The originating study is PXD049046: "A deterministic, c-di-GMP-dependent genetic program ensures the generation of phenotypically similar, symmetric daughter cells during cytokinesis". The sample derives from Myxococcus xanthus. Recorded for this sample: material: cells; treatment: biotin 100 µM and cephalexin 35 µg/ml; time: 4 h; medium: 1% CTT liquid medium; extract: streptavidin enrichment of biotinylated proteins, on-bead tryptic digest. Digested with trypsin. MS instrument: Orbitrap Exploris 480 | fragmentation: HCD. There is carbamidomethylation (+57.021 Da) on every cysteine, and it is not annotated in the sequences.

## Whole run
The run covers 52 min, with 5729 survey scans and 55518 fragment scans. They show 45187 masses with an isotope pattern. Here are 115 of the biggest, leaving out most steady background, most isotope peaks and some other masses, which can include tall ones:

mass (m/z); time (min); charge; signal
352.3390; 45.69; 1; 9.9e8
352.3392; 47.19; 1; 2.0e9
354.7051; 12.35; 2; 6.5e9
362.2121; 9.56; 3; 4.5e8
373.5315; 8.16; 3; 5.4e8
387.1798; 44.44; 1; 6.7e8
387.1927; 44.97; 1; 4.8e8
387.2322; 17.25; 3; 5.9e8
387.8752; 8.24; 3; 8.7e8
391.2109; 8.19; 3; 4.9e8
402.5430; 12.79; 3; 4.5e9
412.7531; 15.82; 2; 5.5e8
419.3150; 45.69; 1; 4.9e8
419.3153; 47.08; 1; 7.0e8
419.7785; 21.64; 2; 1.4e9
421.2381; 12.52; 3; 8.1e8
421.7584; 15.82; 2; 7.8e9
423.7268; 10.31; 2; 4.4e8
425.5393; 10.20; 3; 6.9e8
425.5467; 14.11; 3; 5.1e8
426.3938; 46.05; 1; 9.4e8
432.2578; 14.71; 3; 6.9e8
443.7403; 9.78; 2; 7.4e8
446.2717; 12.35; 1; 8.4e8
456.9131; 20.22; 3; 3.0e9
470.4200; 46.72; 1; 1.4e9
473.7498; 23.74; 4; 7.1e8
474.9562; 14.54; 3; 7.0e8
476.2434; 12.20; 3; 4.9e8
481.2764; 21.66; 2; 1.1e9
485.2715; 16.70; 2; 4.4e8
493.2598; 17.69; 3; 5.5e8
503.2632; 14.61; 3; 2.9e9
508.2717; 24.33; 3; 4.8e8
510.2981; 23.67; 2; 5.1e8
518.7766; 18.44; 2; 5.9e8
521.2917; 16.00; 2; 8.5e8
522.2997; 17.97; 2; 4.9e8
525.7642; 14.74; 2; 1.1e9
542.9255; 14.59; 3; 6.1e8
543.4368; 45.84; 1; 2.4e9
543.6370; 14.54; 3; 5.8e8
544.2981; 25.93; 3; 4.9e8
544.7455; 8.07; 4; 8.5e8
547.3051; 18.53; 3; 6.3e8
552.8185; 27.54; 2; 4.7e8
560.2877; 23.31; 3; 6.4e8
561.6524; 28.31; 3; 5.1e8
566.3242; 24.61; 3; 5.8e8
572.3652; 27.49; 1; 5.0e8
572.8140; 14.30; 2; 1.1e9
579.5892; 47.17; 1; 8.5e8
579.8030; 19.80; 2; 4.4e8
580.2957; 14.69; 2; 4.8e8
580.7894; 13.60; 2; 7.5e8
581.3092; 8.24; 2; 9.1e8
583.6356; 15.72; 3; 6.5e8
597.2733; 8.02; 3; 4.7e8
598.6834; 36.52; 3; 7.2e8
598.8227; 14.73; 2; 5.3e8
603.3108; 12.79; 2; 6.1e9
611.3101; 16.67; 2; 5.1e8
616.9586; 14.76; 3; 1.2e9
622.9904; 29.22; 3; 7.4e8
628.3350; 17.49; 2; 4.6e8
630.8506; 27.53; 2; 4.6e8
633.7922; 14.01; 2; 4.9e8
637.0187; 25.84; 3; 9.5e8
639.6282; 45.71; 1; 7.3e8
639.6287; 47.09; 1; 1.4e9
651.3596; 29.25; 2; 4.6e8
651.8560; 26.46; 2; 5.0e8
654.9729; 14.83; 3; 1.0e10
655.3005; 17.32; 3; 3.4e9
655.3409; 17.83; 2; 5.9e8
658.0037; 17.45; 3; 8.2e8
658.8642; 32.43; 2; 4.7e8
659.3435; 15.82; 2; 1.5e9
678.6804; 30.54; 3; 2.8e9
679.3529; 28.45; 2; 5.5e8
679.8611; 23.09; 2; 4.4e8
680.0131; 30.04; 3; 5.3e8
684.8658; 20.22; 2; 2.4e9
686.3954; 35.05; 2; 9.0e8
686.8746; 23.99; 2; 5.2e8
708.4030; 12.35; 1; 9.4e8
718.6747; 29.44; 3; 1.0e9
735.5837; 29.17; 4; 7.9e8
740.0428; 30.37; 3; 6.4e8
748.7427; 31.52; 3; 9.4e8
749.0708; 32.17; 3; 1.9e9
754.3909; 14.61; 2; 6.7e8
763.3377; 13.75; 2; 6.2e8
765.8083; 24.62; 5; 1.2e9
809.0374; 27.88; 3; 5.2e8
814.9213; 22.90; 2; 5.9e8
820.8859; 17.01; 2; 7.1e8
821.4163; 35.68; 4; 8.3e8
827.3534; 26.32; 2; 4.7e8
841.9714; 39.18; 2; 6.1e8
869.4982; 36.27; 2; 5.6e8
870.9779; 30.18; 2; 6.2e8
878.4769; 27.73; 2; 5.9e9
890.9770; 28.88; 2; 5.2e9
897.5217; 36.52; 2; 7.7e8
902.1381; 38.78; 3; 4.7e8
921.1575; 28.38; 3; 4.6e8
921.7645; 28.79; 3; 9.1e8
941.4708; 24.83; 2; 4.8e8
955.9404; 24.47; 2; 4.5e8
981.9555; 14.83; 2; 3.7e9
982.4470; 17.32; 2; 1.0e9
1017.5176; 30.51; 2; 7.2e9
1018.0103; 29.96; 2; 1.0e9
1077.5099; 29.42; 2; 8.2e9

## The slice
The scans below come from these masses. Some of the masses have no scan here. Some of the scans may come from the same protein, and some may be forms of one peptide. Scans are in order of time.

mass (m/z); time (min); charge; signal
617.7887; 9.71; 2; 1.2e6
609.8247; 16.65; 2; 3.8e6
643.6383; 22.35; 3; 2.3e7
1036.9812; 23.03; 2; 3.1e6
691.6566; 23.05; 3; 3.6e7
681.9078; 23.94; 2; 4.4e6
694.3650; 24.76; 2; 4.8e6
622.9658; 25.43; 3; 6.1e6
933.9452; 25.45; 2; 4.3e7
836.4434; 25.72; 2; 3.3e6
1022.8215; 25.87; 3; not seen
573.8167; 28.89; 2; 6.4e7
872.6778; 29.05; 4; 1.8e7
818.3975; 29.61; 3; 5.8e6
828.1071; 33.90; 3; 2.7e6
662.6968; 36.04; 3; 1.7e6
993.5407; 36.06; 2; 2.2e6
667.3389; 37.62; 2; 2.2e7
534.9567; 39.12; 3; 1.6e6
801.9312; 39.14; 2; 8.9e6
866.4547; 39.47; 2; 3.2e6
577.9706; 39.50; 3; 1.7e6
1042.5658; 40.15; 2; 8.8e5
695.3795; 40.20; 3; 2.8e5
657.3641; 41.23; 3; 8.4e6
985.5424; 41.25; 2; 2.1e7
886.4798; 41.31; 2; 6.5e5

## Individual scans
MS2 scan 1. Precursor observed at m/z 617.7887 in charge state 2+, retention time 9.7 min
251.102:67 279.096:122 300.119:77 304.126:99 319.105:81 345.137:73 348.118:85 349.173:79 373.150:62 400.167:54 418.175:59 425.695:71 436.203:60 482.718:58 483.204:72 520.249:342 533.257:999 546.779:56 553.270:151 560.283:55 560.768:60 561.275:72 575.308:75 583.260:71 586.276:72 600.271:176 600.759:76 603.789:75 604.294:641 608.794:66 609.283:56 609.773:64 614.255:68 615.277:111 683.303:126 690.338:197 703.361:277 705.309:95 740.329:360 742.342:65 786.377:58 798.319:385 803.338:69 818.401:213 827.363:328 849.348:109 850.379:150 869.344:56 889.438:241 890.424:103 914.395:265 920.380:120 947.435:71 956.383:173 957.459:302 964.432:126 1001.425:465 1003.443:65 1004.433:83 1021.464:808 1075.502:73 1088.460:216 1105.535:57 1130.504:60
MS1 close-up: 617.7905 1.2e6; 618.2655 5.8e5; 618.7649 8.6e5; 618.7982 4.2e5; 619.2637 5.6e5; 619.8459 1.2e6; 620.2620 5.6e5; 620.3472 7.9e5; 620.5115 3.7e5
Possible identities:
#1 NVGNM(ox)VAPSDSK: 99%
From: carbonic anhydrase (cynT, Q1D328)
Fragment ions: [(300.119, "int PSD"), (319.105, "int GNM(ox)"), (349.173, "y3"), (418.175, "int VGNM(ox)"), (425.695, "y8^2"), (436.203, "y4"), (482.718, "y9^2"), (533.257, "y5"), (560.768, "y11^2"), (586.276, "y6-18"), (604.294, "y6"), (608.794, "precursor-18^2"), (609.283, "precursor-17^2"), (614.255, "b6-17"), (703.361, "y7"), (957.459, "y10-64"), (964.432, "y9"), (1001.425, "b10"), (1003.443, "y10-18"), (1004.433, "y10-17"), (1021.464, "y10"), (1088.460, "b11")]
Likely also present: ASGEAQDETGLR [z=2] - y6 690.338, y7 818.401, y8 889.438, y10 1075.502

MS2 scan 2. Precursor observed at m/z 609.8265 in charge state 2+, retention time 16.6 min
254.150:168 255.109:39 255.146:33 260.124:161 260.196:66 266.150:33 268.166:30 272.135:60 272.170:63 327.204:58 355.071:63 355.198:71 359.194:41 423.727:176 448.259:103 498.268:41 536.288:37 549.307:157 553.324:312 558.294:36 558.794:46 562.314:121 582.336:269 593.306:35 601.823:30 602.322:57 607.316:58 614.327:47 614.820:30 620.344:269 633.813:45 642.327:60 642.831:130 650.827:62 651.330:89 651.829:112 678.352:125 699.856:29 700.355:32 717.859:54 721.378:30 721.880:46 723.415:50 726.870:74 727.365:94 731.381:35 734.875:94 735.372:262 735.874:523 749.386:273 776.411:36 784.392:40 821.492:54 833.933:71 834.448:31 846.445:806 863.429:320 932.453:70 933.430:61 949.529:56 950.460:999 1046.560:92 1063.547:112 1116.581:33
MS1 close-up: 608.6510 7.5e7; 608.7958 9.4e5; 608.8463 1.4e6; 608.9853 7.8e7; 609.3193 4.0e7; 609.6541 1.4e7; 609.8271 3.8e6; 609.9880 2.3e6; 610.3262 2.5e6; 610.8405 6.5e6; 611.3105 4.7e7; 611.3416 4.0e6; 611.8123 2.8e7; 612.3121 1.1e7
Possible identities:
#1 TASLPAAATYPR: 99%
From: Transcriptional regulator, AraC family (MXAN_2216, Q1DA86)
Fragment ions: [(255.146, "y2-17"), (260.124, "b3"), (272.170, "y2"), (355.198, "b4-18"), (423.727, "y8^2"), (536.288, "y4"), (607.316, "y5"), (678.352, "y6"), (731.381, "y7-18"), (749.386, "y7"), (846.445, "y8"), (1046.560, "y10")]

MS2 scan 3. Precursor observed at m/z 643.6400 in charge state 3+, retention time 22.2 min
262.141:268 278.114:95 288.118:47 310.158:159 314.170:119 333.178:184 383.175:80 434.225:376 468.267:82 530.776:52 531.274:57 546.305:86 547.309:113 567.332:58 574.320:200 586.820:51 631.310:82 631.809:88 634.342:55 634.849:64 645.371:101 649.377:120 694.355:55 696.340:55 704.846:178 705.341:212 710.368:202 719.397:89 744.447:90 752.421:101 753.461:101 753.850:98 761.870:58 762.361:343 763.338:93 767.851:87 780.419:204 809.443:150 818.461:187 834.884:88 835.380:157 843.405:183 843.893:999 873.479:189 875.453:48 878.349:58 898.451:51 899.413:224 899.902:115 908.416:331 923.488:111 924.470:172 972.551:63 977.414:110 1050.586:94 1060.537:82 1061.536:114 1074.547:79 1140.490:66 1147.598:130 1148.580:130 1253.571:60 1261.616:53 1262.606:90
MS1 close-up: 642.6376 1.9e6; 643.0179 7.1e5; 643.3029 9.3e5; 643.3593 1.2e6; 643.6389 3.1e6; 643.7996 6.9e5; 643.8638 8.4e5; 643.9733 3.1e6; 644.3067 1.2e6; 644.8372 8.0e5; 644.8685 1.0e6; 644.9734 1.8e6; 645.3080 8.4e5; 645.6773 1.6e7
Possible identities: no reliable match

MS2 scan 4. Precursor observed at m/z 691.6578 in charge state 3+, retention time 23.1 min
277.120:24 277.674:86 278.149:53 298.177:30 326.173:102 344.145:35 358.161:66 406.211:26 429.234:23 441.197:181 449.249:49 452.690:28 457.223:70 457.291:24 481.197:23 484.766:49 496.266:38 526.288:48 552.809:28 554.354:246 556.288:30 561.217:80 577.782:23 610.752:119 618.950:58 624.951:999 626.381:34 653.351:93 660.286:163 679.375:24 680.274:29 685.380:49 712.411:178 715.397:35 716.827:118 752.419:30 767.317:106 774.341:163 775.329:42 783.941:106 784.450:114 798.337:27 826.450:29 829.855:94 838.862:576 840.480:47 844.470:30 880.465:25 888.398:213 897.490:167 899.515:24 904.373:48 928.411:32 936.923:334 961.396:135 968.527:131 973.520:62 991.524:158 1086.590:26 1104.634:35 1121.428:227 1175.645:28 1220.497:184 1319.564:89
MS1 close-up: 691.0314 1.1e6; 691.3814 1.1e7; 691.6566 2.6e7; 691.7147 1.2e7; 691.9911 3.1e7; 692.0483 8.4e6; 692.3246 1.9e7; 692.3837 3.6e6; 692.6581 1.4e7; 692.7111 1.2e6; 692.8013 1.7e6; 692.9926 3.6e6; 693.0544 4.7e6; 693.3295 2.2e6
Possible identities:
#1 SLPVEDIVVCGHSNCGAMK: 99%
From: carbonic anhydrase (cynT, Q1D328)
Fragment ions: [(298.177, "b3"), (326.173, "int PVE"), (344.145, "int VED"), (358.161, "int EDI"), (406.211, "y4"), (441.197, "int PVED"), (452.690, "y8^2"), (526.288, "b5"), (561.217, "y10^2"), (610.752, "y11^2"), (624.951, "y17^3"), (653.351, "int PVEDIV"), (660.286, "y12^2"), (716.827, "y13^2"), (767.317, "y7"), (774.341, "y14^2"), (829.855, "y15-18^2"), (838.862, "y15^2"), (888.398, "y16^2"), (904.373, "y8"), (928.411, "y17-17^2"), (936.923, "y17^2"), (961.396, "y9"), (1121.428, "y10"), (1220.497, "y11"), (1319.564, "y12")]
Likely also present: EFTKPIAGFIAGQSAPPGKR [z=3] - b2 277.120, y4 457.291, y7 712.411, y9 897.490, y10 968.527, b9 991.524, b11 1175.645

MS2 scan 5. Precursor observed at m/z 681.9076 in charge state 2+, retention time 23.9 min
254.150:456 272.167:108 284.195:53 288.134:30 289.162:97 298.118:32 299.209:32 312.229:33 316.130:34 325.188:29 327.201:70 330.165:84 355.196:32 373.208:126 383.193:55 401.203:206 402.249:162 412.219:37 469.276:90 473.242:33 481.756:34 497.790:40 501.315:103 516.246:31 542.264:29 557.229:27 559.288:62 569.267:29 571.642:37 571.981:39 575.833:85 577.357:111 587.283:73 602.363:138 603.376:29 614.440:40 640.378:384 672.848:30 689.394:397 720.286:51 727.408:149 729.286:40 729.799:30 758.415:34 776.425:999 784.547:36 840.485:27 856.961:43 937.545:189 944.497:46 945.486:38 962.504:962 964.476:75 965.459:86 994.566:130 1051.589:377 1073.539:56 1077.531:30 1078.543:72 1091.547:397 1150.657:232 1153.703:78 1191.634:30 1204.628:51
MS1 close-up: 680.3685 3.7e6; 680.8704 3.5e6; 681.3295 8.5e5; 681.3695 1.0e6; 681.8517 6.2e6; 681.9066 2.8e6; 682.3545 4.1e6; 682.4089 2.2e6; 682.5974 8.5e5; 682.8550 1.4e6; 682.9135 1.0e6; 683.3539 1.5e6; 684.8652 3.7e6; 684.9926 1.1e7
Possible identities:
#1 LVVGGPLSPATVPR: 99%
From: GNAT family N-acetyltransferase (BHS09_01540, A0AAF1D817)
Fragment ions: [(312.229, "b3"), (325.188, "int GGPL"), (355.196, "int GPLS"), (469.276, "y9^2"), (497.790, "y10^2"), (575.833, "y12^2"), (640.378, "y6"), (727.408, "y7"), (840.485, "y8"), (937.545, "y9"), (994.566, "y10"), (1051.589, "y11"), (1150.657, "y12")]
Likely also present: ASLEWSSTVLNR [z=2] - y2 289.162, b4 401.203, y4 501.315, b5 587.283, y5 602.363, y6 689.394, y7 776.425, y8 962.504, y9 1091.547, y10 1204.628

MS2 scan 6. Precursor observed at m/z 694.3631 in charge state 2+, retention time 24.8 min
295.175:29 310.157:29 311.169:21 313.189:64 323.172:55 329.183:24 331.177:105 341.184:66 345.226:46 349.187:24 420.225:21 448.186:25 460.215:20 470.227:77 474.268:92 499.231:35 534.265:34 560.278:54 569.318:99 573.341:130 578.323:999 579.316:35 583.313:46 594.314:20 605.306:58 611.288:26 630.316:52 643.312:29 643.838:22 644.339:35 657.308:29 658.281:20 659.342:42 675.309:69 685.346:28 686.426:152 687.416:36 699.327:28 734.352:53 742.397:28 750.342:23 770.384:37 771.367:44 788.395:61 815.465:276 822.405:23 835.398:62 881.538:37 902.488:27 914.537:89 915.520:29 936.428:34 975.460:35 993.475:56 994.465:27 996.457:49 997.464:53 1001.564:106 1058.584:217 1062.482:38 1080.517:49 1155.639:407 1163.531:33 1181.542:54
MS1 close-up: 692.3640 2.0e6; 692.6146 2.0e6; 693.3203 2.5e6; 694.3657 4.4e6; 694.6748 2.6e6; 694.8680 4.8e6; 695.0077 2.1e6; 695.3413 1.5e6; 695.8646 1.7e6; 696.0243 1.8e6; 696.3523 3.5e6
Possible identities:
#1 TMPGSVELVEAVR: 99%
From: GNAT family N-acetyltransferase (BHS09_01540, A0AAF1D817)
Fragment ions: [(341.184, "int PGSV"), (345.226, "y3"), (470.227, "int PGSVE"), (474.268, "y4"), (569.318, "y11-18^2"), (573.341, "y5"), (578.323, "y11^2"), (583.313, "int PGSVEL"), (643.838, "y12^2"), (644.339, "y12^2 isotope"), (686.426, "y6"), (815.465, "y7"), (914.537, "y8"), (1001.564, "y9"), (1058.584, "y10"), (1155.639, "y11")]

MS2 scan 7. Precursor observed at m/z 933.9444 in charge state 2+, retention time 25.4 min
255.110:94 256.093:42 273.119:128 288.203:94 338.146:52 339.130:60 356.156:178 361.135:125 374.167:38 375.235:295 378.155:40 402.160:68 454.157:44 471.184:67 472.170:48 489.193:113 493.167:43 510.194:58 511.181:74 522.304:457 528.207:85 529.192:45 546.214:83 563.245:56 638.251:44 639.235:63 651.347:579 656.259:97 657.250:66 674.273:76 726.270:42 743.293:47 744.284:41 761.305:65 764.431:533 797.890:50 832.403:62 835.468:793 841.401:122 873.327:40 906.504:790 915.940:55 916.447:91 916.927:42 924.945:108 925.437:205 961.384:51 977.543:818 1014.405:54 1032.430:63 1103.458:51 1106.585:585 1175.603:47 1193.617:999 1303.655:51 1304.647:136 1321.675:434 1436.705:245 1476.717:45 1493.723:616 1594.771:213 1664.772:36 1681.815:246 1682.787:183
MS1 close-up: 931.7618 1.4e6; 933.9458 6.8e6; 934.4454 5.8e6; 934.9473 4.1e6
Possible identities:
#1 GQSTGDQSEAAALEFSLR: 99%
From: carbonic anhydrase (cynT, Q1D328)
Fragment ions: [(255.110, "b3-18"), (256.093, "b3-17"), (273.119, "b3"), (288.203, "y2"), (356.156, "b4-18"), (361.135, "int STGD"), (374.167, "b4"), (375.235, "y3"), (402.160, "int TGDQ"), (522.304, "y4"), (528.207, "b6-18"), (529.192, "b6-17"), (546.214, "b6"), (651.347, "y5"), (656.259, "b7-18"), (657.250, "b7-17"), (674.273, "b7"), (743.293, "b8-18"), (744.284, "b8-17"), (761.305, "b8"), (764.431, "y6"), (797.890, "y15^2"), (832.403, "y16-18^2"), (835.468, "y7"), (841.401, "y16^2"), (873.327, "b9-17"), (906.504, "y8"), (924.945, "precursor-18^2"), (925.437, "precursor-17^2"), (961.384, "b10"), (977.543, "y9"), (1014.405, "b11-18"), (1032.430, "b11"), (1103.458, "b12"), (1106.585, "y10"), (1175.603, "y11-18"), (1193.617, "y11"), (1303.655, "y12-18"), (1304.647, "y12-17"), (1321.675, "y12"), (1436.705, "y13"), (1493.723, "y14"), (1594.771, "y15"), (1664.772, "y16-17"), (1681.815, "y16")]

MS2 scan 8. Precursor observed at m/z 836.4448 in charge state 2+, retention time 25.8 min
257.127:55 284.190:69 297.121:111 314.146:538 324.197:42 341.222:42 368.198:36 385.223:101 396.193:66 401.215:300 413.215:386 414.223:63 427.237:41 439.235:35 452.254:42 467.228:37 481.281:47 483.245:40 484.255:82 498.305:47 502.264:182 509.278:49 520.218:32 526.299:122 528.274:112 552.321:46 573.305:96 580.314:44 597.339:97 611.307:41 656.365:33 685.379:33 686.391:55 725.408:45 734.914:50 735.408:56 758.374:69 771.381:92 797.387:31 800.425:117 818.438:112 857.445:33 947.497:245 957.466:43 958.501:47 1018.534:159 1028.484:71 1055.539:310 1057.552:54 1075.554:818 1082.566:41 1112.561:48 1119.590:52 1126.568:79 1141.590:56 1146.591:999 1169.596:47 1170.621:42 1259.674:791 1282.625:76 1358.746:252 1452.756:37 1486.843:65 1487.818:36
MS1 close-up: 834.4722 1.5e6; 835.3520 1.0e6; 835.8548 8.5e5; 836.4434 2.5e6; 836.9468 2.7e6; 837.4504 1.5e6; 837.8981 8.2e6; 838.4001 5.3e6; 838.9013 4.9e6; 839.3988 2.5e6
Possible identities:
#1 GQQVIAGAFNLATPER: 99%
From: GNAT family N-acetyltransferase (BHS09_01540, A0AAF1D817)
Fragment ions: [(257.127, "int QQ"), (297.121, "b3-17"), (314.146, "b3"), (341.222, "int QVI"), (385.223, "a4"), (396.193, "b4-17"), (401.215, "y3"), (413.215, "b4"), (484.255, "y4-18"), (498.305, "a5"), (502.264, "y4"), (526.299, "b5"), (573.305, "y5"), (580.314, "b6-17"), (597.339, "b6"), (800.425, "y7"), (947.497, "y8"), (1018.534, "y9"), (1057.552, "y10-18"), (1075.554, "y10"), (1082.566, "b11-17"), (1146.591, "y11"), (1170.621, "b12"), (1259.674, "y12"), (1358.746, "y13")]
Likely also present: VALSGDLKDGYYVAPTVFQGHNR [z=3] - y4 483.245, b7 656.365, y6 758.374, y9 1055.539, b12 1282.625

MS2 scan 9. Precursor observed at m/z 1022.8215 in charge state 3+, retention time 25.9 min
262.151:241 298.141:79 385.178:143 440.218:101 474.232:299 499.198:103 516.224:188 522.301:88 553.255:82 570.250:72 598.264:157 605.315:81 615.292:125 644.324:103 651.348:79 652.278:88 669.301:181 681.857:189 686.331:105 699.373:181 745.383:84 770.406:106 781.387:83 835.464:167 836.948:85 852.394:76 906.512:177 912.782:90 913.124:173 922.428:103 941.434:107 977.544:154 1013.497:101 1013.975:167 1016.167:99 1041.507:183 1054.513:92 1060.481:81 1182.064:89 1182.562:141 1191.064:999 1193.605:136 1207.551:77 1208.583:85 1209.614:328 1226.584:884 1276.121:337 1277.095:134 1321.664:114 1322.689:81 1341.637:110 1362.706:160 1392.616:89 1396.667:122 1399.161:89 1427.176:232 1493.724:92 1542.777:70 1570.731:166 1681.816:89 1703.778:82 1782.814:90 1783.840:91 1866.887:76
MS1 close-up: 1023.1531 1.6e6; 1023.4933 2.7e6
Against scan 7, the neutral mass is about 1199.57 Da heavier. Recurring here: that scan's y5, y7, y8, y9, y11, y12, y14 and y16.
Possible identities:
#1 NVGNMVAPSDSKGQSTGDQSEAAALEFSLR: 99%
From: carbonic anhydrase (cynT, Q1D328)
Fragment ions: [(385.178, "b4"), (499.198, "b5-17"), (516.224, "b5"), (522.301, "y4"), (598.264, "b6-17"), (615.292, "b6"), (651.348, "y5"), (669.301, "b7-17"), (686.331, "b7"), (835.464, "y7"), (852.394, "b9-18"), (906.512, "y8"), (977.544, "y9"), (1041.507, "y20^2"), (1182.064, "y23-18^2"), (1182.562, "b12-18"), (1191.064, "y23^2"), (1193.605, "y11"), (1226.584, "y24^2"), (1276.121, "y25^2"), (1321.664, "y12"), (1341.637, "y26^2"), (1427.176, "y28^2"), (1493.724, "y14"), (1681.816, "y16"), (1866.887, "y18")]

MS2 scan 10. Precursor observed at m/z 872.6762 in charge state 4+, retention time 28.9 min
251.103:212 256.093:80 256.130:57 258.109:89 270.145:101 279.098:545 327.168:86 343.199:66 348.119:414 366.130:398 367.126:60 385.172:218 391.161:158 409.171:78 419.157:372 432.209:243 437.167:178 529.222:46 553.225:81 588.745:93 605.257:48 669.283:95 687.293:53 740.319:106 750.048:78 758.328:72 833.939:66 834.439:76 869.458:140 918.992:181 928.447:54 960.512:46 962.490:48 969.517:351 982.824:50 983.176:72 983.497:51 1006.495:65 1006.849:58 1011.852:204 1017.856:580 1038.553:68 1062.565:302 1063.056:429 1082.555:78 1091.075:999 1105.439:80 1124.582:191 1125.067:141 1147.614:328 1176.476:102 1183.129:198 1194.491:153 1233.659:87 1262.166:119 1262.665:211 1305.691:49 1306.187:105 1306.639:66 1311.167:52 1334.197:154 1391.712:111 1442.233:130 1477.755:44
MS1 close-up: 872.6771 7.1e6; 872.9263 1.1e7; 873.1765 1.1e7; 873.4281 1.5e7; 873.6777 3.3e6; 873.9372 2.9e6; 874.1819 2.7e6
Possible identities: no confident match

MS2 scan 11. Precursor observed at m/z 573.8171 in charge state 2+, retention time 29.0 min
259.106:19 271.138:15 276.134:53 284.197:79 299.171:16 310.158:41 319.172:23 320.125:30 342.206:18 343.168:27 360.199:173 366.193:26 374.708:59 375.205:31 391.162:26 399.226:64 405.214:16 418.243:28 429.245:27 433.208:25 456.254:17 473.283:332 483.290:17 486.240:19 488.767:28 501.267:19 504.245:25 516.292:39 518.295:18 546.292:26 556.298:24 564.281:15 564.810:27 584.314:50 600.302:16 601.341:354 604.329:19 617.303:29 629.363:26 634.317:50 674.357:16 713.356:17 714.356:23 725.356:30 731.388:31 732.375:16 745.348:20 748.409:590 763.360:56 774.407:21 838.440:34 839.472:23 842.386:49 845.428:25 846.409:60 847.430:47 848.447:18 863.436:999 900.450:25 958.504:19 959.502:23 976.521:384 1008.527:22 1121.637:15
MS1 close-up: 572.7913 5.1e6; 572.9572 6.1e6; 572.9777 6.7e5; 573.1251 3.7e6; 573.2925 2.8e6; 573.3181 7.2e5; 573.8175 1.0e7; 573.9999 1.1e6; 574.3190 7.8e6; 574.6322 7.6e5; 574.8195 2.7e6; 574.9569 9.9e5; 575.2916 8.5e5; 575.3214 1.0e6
Possible identities:
#1 GLLDFQLNAR: 99%
From: carbonic anhydrase (cynT, Q1D328)
Fragment ions: [(276.134, "int FQ"), (284.197, "b3"), (299.171, "int LNA"), (343.168, "y3-17"), (360.199, "y3"), (366.193, "y6-17^2"), (374.708, "y6^2"), (391.162, "int DFQ"), (399.226, "b4"), (456.254, "y4-17"), (473.283, "y4"), (488.767, "y8^2"), (504.245, "int LDFQ"), (518.295, "a5"), (546.292, "b5"), (564.810, "precursor-18^2"), (584.314, "y5-17"), (601.341, "y5"), (674.357, "b6"), (731.388, "y6-17"), (748.409, "y6"), (845.428, "y7-18"), (846.409, "y7-17"), (863.436, "y7"), (958.504, "y8-18"), (959.502, "y8-17"), (976.521, "y8")]

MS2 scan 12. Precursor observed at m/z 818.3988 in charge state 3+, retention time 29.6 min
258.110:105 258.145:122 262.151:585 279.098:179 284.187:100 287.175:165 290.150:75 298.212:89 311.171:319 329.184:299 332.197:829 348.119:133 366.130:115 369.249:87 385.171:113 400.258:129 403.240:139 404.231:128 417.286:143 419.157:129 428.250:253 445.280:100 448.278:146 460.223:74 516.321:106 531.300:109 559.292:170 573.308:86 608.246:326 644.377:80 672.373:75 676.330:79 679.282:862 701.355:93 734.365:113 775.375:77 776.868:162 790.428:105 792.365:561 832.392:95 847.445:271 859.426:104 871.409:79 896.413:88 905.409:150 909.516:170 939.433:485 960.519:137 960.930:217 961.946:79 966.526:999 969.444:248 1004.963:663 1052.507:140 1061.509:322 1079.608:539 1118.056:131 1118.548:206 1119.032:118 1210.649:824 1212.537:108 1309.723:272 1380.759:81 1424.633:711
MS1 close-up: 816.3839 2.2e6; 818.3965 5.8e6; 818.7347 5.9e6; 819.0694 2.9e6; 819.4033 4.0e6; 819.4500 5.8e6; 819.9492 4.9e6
Possible identities:
#1 FALLAQEQKPDCLFIACADSR: 90%
From: carbonic anhydrase (cynT, Q1D328)
Fragment ions: [(258.110, "int QE"), (262.151, "y2"), (298.212, "int ALL"), (332.197, "b3"), (369.249, "int ALLA"), (417.286, "a4"), (445.280, "b4"), (516.321, "b5"), (608.246, "y5"), (644.377, "b6"), (679.282, "y6"), (776.868, "y13^2"), (792.365, "y7"), (896.413, "y15-18^2"), (905.409, "y15^2"), (939.433, "y8"), (960.930, "y16-17^2"), (969.444, "y16^2"), (1004.963, "y17^2"), (1052.507, "y9"), (1061.509, "y18^2"), (1118.056, "y19^2"), (1212.537, "y10"), (1424.633, "y12")]

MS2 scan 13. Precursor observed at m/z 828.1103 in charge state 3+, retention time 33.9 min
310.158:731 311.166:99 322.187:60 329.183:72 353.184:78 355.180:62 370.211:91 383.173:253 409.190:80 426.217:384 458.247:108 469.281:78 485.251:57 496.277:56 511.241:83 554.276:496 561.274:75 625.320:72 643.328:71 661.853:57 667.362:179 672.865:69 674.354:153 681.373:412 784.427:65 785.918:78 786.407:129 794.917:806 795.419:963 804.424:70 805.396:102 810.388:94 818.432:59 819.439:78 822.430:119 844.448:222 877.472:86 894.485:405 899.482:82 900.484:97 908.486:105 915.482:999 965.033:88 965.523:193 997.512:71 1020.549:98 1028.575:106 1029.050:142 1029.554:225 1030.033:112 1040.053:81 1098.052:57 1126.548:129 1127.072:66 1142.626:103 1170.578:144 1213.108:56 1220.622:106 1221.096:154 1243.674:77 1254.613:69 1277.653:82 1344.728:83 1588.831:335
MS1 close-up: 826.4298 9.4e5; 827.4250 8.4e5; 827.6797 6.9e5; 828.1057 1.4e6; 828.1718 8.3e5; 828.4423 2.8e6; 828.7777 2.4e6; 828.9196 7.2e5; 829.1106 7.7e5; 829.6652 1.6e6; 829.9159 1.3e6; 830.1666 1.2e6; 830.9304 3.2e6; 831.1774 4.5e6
Possible identities:
#1 AK(bio)QLQVPFTTNLPHPVYFR: 85%
From: Transcriptional regulator, AraC family (MXAN_2216, Q1DA86)
Fragment ions: [(322.187, "y2"), (329.183, "int TNL"), (370.211, "int QLQ"), (409.190, "b2-17"), (426.217, "b2"), (458.247, "y7^2"), (469.281, "int QLQV"), (485.251, "y3"), (496.277, "b7^2"), (554.276, "b3"), (661.853, "b10-18^2"), (667.362, "b4"), (672.865, "y11^2"), (674.354, "int PFTTNL"), (681.373, "y5"), (784.427, "b12^2"), (785.918, "y13-18^2"), (786.407, "y13-17^2"), (794.917, "y13^2"), (795.419, "b5"), (804.424, "y18^3"), (818.432, "y6"), (822.430, "precursor-17^3"), (844.448, "y14^2"), (877.472, "b6-17"), (894.485, "b6"), (899.482, "y15-18^2"), (908.486, "y15^2"), (915.482, "y7"), (965.033, "y16^2"), (1020.549, "y17-17^2"), (1028.575, "y8"), (1029.050, "y17^2"), (1029.554, "y17^2 isotope"), (1142.626, "y9"), (1243.674, "y10"), (1344.728, "y11"), (1588.831, "y13")]

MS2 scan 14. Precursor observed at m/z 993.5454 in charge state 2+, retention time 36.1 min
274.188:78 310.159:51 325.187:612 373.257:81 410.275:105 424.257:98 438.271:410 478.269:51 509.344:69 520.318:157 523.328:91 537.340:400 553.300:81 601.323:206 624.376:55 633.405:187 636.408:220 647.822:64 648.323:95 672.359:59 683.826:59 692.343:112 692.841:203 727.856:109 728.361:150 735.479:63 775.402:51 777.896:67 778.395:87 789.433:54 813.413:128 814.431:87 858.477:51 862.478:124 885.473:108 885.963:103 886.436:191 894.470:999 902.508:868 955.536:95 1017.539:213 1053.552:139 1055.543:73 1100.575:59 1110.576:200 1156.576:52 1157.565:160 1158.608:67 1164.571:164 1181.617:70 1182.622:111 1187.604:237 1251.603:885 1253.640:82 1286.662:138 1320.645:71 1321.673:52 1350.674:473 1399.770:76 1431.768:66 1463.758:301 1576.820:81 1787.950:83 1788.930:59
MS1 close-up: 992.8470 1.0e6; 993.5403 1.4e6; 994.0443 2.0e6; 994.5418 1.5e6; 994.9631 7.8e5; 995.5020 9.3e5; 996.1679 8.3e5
Possible identities:
#1 VVPNLLVSM(ox)DPGDLFVVR: 90%
From: carbonic anhydrase (cynT, Q1D328)
Fragment ions: [(274.188, "y2"), (325.187, "int PNL"), (373.257, "y3"), (424.257, "int VPNL"), (438.271, "int PNLL"), (520.318, "y4"), (523.328, "b5"), (537.340, "int PNLLV"), (624.376, "int PNLLVS"), (633.405, "y5"), (636.408, "b6"), (735.479, "b7"), (862.478, "y16-64^2"), (885.473, "y8-17"), (885.963, "y16-17^2"), (894.470, "y16^2"), (902.508, "y8"), (1017.539, "y9"), (1100.575, "y10-64"), (1164.571, "y10"), (1181.617, "b11"), (1187.604, "y11-64"), (1251.603, "y11"), (1350.674, "y12"), (1463.758, "y13"), (1576.820, "y14"), (1787.950, "y16")]

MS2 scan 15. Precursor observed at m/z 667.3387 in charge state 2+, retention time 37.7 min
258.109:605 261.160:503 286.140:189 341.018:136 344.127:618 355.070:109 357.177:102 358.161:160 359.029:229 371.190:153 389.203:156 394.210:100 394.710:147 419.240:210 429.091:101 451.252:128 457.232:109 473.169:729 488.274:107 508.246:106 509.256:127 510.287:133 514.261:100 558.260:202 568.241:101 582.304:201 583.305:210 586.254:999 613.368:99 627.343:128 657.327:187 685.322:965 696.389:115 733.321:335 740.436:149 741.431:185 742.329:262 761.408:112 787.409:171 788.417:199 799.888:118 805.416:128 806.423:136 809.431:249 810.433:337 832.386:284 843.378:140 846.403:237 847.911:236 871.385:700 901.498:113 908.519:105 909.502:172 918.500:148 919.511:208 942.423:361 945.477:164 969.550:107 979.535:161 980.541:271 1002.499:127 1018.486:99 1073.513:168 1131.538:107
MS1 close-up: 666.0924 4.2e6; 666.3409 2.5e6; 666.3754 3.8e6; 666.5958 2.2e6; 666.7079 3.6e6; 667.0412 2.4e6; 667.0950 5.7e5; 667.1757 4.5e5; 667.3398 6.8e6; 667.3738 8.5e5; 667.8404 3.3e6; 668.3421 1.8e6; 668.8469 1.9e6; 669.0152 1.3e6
Possible identities:
#1 FIPMDELVGEAL: 90%
From: carbonic anhydrase (cynT, Q1D328)
Fragment ions: [(261.160, "b2"), (371.190, "y4-18"), (389.203, "y4"), (488.274, "y5"), (733.321, "b6"), (846.403, "b7"), (945.477, "b8"), (1002.499, "b9"), (1073.513, "y10"), (1131.538, "b10")]

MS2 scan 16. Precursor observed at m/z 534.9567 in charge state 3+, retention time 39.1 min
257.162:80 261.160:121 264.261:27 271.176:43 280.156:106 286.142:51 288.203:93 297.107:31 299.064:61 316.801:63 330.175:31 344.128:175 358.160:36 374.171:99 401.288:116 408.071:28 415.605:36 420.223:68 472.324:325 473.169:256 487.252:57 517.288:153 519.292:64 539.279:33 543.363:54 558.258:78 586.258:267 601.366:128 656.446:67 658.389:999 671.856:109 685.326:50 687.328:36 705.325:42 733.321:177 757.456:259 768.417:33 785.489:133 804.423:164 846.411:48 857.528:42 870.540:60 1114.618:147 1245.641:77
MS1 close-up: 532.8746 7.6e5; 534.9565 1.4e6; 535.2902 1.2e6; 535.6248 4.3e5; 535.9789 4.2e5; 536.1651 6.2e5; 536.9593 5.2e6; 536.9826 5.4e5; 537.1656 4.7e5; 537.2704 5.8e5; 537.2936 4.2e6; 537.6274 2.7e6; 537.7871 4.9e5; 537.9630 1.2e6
Compared with scan 15, the neutral mass is about 269.19 Da heavier. The peaks in common include that scan's b2, b6 and b7. Shifted by that mass: that scan's y4 to 658.389 (y6 here), y5 to 757.456 (y7 here).
Possible identities:
#1 FIPMDELVGEALLR: 99%
From: carbonic anhydrase (cynT, Q1D328)
Fragment ions: [(261.160, "b2"), (271.176, "y2-17"), (288.203, "y2"), (344.128, "int PMD"), (358.160, "int DEL"), (401.288, "y3"), (472.324, "y4"), (473.169, "int PMDE"), (586.258, "int PMDEL"), (601.366, "y5"), (658.389, "y6"), (671.856, "y12^2"), (685.326, "int PMDELV"), (705.325, "a6"), (733.321, "b6"), (757.456, "y7"), (846.411, "b7"), (870.540, "y8"), (1114.618, "y10"), (1245.641, "y11")]

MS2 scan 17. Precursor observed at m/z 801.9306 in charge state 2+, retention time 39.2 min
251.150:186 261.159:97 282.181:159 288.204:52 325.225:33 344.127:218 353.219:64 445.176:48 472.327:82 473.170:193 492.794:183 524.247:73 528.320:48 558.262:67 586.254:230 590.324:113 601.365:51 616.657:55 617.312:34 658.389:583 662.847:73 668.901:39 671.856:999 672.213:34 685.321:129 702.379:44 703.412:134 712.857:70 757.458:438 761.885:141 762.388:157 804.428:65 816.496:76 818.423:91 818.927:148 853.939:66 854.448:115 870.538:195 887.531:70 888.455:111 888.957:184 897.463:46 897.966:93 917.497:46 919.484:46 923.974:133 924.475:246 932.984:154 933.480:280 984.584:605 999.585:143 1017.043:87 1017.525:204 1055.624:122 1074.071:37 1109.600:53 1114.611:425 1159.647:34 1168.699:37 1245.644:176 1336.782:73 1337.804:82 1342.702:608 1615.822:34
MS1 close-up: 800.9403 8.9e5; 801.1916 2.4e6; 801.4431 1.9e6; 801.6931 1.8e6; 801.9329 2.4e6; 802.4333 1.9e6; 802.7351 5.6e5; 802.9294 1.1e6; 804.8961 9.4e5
The same neutral mass as scan 16, in a different charge state and at about the same time. Shared peaks include scan 16's y4, y5, y6, y7, y8, y10, y11 and y12^2.
Possible identities:
#1 FIPMDELVGEALLR: 99%
From: carbonic anhydrase (cynT, Q1D328)
Fragment ions: [(261.159, "b2"), (288.204, "y2"), (344.127, "int PMD"), (472.327, "y4"), (473.170, "int PMDE"), (586.254, "int PMDEL"), (601.365, "y5"), (658.389, "y6"), (662.847, "y12-18^2"), (671.856, "y12^2"), (685.321, "int PMDELV"), (757.458, "y7"), (870.538, "y8"), (999.585, "y9"), (1114.611, "y10"), (1245.644, "y11"), (1342.702, "y12")]
Likely also present: HISGEPFDVLRGDVIASAPALAPALLSEAKR [z=4] - b2 251.150, b5 524.247, y5 590.324, y6 703.412, y7 816.496, y8 887.531, y9 984.584, y10 1055.624, y11 1168.699

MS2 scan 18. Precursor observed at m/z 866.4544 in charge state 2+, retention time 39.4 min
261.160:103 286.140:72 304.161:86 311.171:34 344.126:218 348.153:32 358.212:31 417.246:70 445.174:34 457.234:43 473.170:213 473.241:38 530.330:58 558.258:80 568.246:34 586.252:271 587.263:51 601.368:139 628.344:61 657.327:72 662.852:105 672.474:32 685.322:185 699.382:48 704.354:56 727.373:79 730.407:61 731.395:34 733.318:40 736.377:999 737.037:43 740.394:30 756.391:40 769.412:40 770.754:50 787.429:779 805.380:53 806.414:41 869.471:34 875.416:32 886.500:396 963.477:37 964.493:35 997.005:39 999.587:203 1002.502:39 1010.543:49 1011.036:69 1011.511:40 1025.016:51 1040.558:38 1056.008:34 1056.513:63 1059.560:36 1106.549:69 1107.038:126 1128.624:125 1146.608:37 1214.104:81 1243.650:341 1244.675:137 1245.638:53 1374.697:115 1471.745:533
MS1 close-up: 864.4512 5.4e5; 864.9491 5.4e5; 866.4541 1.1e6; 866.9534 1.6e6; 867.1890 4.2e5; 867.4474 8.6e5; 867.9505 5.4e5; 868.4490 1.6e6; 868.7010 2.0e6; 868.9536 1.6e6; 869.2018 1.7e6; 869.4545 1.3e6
Compared with scan 16, the neutral mass is about 129.05 Da heavier. Shared peaks include that scan's b2 and b6. Moved by the same mass: that scan's y2 to 417.246 (y3 here), y3 to 530.330 (y4 here), y4 to 601.368 (y5 here), y5 to 730.407 (y6 here), y6 to 787.429 (y7 here).
Possible identities:
#1 FIPMDELVGEALLRE: 99%
From: carbonic anhydrase (cynT, Q1D328)
Fragment ions: [(261.160, "b2"), (286.140, "int VGE"), (304.161, "y2"), (344.126, "int PMD"), (358.212, "b3"), (417.246, "y3"), (473.170, "int PMDE"), (530.330, "y4"), (586.252, "int PMDEL"), (601.368, "y5"), (685.322, "int PMDELV"), (727.373, "y13-18^2"), (730.407, "y6"), (733.318, "b6"), (736.377, "y13^2"), (769.412, "y7-18"), (787.429, "y7"), (869.471, "y8-17"), (886.500, "y8"), (999.587, "y9"), (1002.502, "b9"), (1128.624, "y10"), (1243.650, "y11"), (1374.697, "y12"), (1471.745, "y13")]

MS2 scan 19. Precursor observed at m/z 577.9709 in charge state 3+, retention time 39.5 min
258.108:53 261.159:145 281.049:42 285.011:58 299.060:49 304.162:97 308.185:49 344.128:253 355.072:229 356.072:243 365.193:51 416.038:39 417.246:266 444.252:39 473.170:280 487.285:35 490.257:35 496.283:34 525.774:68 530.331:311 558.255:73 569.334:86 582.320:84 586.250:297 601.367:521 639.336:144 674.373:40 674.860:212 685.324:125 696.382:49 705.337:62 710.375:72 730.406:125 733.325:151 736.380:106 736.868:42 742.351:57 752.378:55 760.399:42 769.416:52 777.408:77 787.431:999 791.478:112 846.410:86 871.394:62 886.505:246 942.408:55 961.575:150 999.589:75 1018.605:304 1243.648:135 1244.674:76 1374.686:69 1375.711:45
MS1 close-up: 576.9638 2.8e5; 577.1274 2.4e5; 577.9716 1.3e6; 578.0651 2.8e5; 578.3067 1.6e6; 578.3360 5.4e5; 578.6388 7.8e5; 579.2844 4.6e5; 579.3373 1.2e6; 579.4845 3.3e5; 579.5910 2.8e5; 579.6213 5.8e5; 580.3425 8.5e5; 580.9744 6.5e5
The same neutral mass as scan 18, at another charge and at about the same time. Recurring here: scan 18's y5, y6, y7, y8, y9, y11, y12 and y13^2.
Possible identities:
#1 FIPMDELVGEALLRE: 99%
From: carbonic anhydrase (cynT, Q1D328)
Fragment ions: [(258.108, "int GEA"), (261.159, "b2"), (304.162, "y2"), (344.128, "int PMD"), (417.246, "y3"), (473.170, "int PMDE"), (530.331, "y4"), (601.367, "y5"), (685.324, "int PMDELV"), (730.406, "y6"), (733.325, "b6"), (736.380, "y13^2"), (769.416, "y7-18"), (787.431, "y7"), (846.410, "b7"), (886.505, "y8"), (999.589, "y9"), (1243.648, "y11"), (1374.686, "y12")]

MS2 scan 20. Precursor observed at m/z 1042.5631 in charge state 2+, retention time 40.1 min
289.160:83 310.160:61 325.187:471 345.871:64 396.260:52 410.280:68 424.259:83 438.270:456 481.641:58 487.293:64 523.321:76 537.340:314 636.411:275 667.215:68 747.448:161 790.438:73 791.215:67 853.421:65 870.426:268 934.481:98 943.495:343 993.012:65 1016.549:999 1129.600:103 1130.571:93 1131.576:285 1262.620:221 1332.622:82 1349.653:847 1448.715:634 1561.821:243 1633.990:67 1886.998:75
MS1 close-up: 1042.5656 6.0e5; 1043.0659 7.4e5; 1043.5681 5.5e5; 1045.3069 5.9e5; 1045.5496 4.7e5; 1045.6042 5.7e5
Compared with scan 14, the neutral mass is about 98.04 Da heavier. The peaks in common include that scan's b5 and b6. Moved by the same mass, divided by the ion's charge: scan 14's y10 to 1262.620 (y11 here), y11 to 1349.653 (y12 here), y12 to 1448.715 (y13 here), y13 to 1561.821 (y14 here), y16^2 to 943.495 (y17^2 here).
Possible identities:
#1 VVPNLLVSMDPGDLFVVRN: 99%
From: carbonic anhydrase (cynT, Q1D328)
Fragment ions: [(289.160, "y2"), (325.187, "int PNL"), (438.270, "int PNLL"), (487.293, "y4"), (523.321, "b5"), (537.340, "int PNLLV"), (636.411, "b6"), (747.448, "y6"), (934.481, "y17-18^2"), (943.495, "y17^2"), (993.012, "y18^2"), (1016.549, "y9"), (1131.576, "y10"), (1262.620, "y11"), (1332.622, "y12-17"), (1349.653, "y12"), (1448.715, "y13"), (1561.821, "y14")]

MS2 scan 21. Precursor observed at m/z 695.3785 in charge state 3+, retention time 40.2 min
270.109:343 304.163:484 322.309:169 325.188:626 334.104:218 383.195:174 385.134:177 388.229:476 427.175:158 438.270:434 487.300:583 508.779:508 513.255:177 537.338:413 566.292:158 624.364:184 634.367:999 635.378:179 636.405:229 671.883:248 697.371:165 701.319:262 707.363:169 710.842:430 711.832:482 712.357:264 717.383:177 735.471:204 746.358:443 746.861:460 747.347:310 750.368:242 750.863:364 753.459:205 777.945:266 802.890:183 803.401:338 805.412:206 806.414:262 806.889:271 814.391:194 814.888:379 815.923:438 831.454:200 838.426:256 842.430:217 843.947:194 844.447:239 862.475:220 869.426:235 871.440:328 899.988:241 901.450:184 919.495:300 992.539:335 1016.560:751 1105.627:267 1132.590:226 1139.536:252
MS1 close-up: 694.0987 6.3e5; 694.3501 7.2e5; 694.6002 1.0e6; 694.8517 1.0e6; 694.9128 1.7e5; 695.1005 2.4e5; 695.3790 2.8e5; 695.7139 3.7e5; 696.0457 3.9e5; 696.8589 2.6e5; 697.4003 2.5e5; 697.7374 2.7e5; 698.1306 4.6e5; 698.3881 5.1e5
Same neutral mass as scan 20, at another charge and at about the same time. The peaks in common include that scan's b6, y4 and y9.
Possible identities:
#1 VVPNLLVSMDPGDLFVVRN: 99%
From: carbonic anhydrase (cynT, Q1D328)
Fragment ions: [(270.109, "int DPG"), (325.188, "int PNL"), (334.104, "int SMD"), (383.195, "int PGDL"), (385.134, "int DPGD"), (388.229, "y3"), (438.270, "int PNLL"), (487.300, "y4"), (508.779, "y9^2"), (537.338, "int PNLLV"), (566.292, "y10^2"), (634.367, "y5"), (636.405, "b6"), (735.471, "b7"), (862.475, "y7"), (919.495, "y8"), (1016.560, "y9")]

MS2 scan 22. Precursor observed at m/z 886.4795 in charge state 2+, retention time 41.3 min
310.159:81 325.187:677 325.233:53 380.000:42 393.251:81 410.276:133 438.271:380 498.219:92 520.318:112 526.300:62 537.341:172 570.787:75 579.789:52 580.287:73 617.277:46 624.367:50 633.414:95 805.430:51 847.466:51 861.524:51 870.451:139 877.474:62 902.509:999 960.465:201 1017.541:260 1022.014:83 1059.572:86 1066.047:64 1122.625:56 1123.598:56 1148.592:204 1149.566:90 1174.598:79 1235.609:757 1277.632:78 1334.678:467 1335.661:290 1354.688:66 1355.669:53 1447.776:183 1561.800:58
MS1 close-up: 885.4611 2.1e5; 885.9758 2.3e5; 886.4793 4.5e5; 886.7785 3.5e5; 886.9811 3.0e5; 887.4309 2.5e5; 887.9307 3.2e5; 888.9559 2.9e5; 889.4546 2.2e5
Relative to scan 14, the neutral mass is about 214.13 Da lighter. Recurring here: that scan's y4, y5, y8 and y9.
Possible identities:
#1 PNLLVSMDPGDLFVVR: 90%
From: carbonic anhydrase (cynT, Q1D328)
Fragment ions: [(325.187, "b3"), (410.276, "a4"), (438.271, "b4"), (520.318, "y4"), (537.341, "b5"), (624.367, "b6"), (633.414, "y5"), (870.451, "b8"), (877.474, "precursor-18^2"), (902.509, "y8"), (1017.541, "y9"), (1148.592, "y10"), (1235.609, "y11"), (1334.678, "y12"), (1447.776, "y13")]

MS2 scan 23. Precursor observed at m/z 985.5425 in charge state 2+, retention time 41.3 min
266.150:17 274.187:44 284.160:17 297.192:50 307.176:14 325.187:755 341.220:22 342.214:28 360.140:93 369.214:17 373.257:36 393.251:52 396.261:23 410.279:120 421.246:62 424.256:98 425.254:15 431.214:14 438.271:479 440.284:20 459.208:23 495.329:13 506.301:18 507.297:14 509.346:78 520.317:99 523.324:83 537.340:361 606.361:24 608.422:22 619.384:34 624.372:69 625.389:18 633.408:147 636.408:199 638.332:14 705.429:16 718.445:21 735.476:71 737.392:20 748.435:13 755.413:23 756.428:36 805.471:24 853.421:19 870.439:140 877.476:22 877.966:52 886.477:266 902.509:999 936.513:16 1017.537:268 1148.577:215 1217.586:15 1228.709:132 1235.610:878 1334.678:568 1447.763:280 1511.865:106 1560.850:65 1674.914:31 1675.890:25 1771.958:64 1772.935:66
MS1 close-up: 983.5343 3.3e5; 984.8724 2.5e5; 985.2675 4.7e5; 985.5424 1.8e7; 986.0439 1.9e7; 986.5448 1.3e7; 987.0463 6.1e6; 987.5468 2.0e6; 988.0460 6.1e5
Relative to scan 14, this peptide measures about 16.01 Da lighter. Recurring here: that scan's b5, b6, b7, y2, y3, y5, y8 and y9. Shifted by that mass: scan 14's y10 to 1148.577, y11 to 1235.610, y12 to 1334.678, y13 to 1447.763, y16 to 1771.958.
Possible identities:
#1 VVPNLLVSMDPGDLFVVR: 99%
From: carbonic anhydrase (cynT, Q1D328)
Fragment ions: [(274.187, "y2"), (325.187, "int PNL"), (341.220, "int NLL"), (373.257, "y3"), (424.256, "int VPNL"), (438.271, "int PNLL"), (440.284, "int NLLV"), (495.329, "a5"), (506.301, "b5-17"), (523.324, "b5"), (537.340, "int PNLLV"), (619.384, "b6-17"), (624.372, "int PNLLVS"), (633.408, "y5"), (636.408, "b6"), (718.445, "b7-17"), (735.476, "b7"), (748.435, "y6"), (877.476, "y16-18^2"), (877.966, "y16-17^2"), (886.477, "y16^2"), (902.509, "y8"), (1017.537, "y9"), (1148.577, "y10"), (1235.610, "y11"), (1334.678, "y12"), (1447.763, "y13"), (1560.850, "y14"), (1771.958, "y16")]

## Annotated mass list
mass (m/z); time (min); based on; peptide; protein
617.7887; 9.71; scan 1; NVGNM(ox)VAPSDSK; cynT
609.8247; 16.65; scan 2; TASLPAAATYPR; Transcriptional regulator, AraC family (Q1DA86)
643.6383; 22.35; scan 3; no label; -
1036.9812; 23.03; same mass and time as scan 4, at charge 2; SLPVEDIVVCGHSNCGAMK; cynT
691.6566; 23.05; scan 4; SLPVEDIVVCGHSNCGAMK; cynT
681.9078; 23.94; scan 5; LVVGGPLSPATVPR; GNAT family N-acetyltransferase (A0AAF1D817)
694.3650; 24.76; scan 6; TMPGSVELVEAVR; GNAT family N-acetyltransferase (A0AAF1D817)
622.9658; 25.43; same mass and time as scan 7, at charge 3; GQSTGDQSEAAALEFSLR; cynT
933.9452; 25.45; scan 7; GQSTGDQSEAAALEFSLR; cynT
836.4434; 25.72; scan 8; GQQVIAGAFNLATPER; GNAT family N-acetyltransferase (A0AAF1D817)
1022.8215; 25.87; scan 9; NVGNMVAPSDSKGQSTGDQSEAAALEFSLR; cynT
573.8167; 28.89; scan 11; GLLDFQLNAR; cynT
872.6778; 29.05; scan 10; no label; -
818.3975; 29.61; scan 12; FALLAQEQKPDCLFIACADSR; cynT
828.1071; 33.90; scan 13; AK(bio)QLQVPFTTNLPHPVYFR; Transcriptional regulator, AraC family (Q1DA86)
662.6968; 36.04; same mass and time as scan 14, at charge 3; VVPNLLVSM(ox)DPGDLFVVR; cynT
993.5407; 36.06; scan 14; VVPNLLVSM(ox)DPGDLFVVR; cynT
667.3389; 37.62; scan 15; FIPMDELVGEAL; cynT
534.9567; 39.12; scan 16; FIPMDELVGEALLR; cynT
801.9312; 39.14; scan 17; FIPMDELVGEALLR; cynT
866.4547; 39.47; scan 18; FIPMDELVGEALLRE; cynT
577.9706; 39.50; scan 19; FIPMDELVGEALLRE; cynT
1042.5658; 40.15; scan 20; VVPNLLVSMDPGDLFVVRN; cynT
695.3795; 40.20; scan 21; VVPNLLVSMDPGDLFVVRN; cynT
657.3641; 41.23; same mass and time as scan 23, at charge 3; VVPNLLVSMDPGDLFVVR; cynT
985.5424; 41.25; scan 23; VVPNLLVSMDPGDLFVVR; cynT
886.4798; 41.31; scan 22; PNLLVSMDPGDLFVVR; cynT

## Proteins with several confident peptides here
- Scans 1, 4, 7, 9, 11, 12, 14, 15, 16, 17, 18, 19, 20, 21, 22 and 23: 12 peptides of carbonic anhydrase (cynT, Q1D328). These scans cover residues 7-16, 23-110 and 205-219 of its 246 residues.
- Scans 2 and 13: 2 peptides of Transcriptional regulator, AraC family (MXAN_2216, Q1DA86). These scans cover residues 2-32 of its 261 residues.
- Scans 5, 6 and 8: 3 peptides of GNAT family N-acetyltransferase (BHS09_01540, A0AAF1D817). These scans cover residues 105-118 and 260-288 of its 399 residues.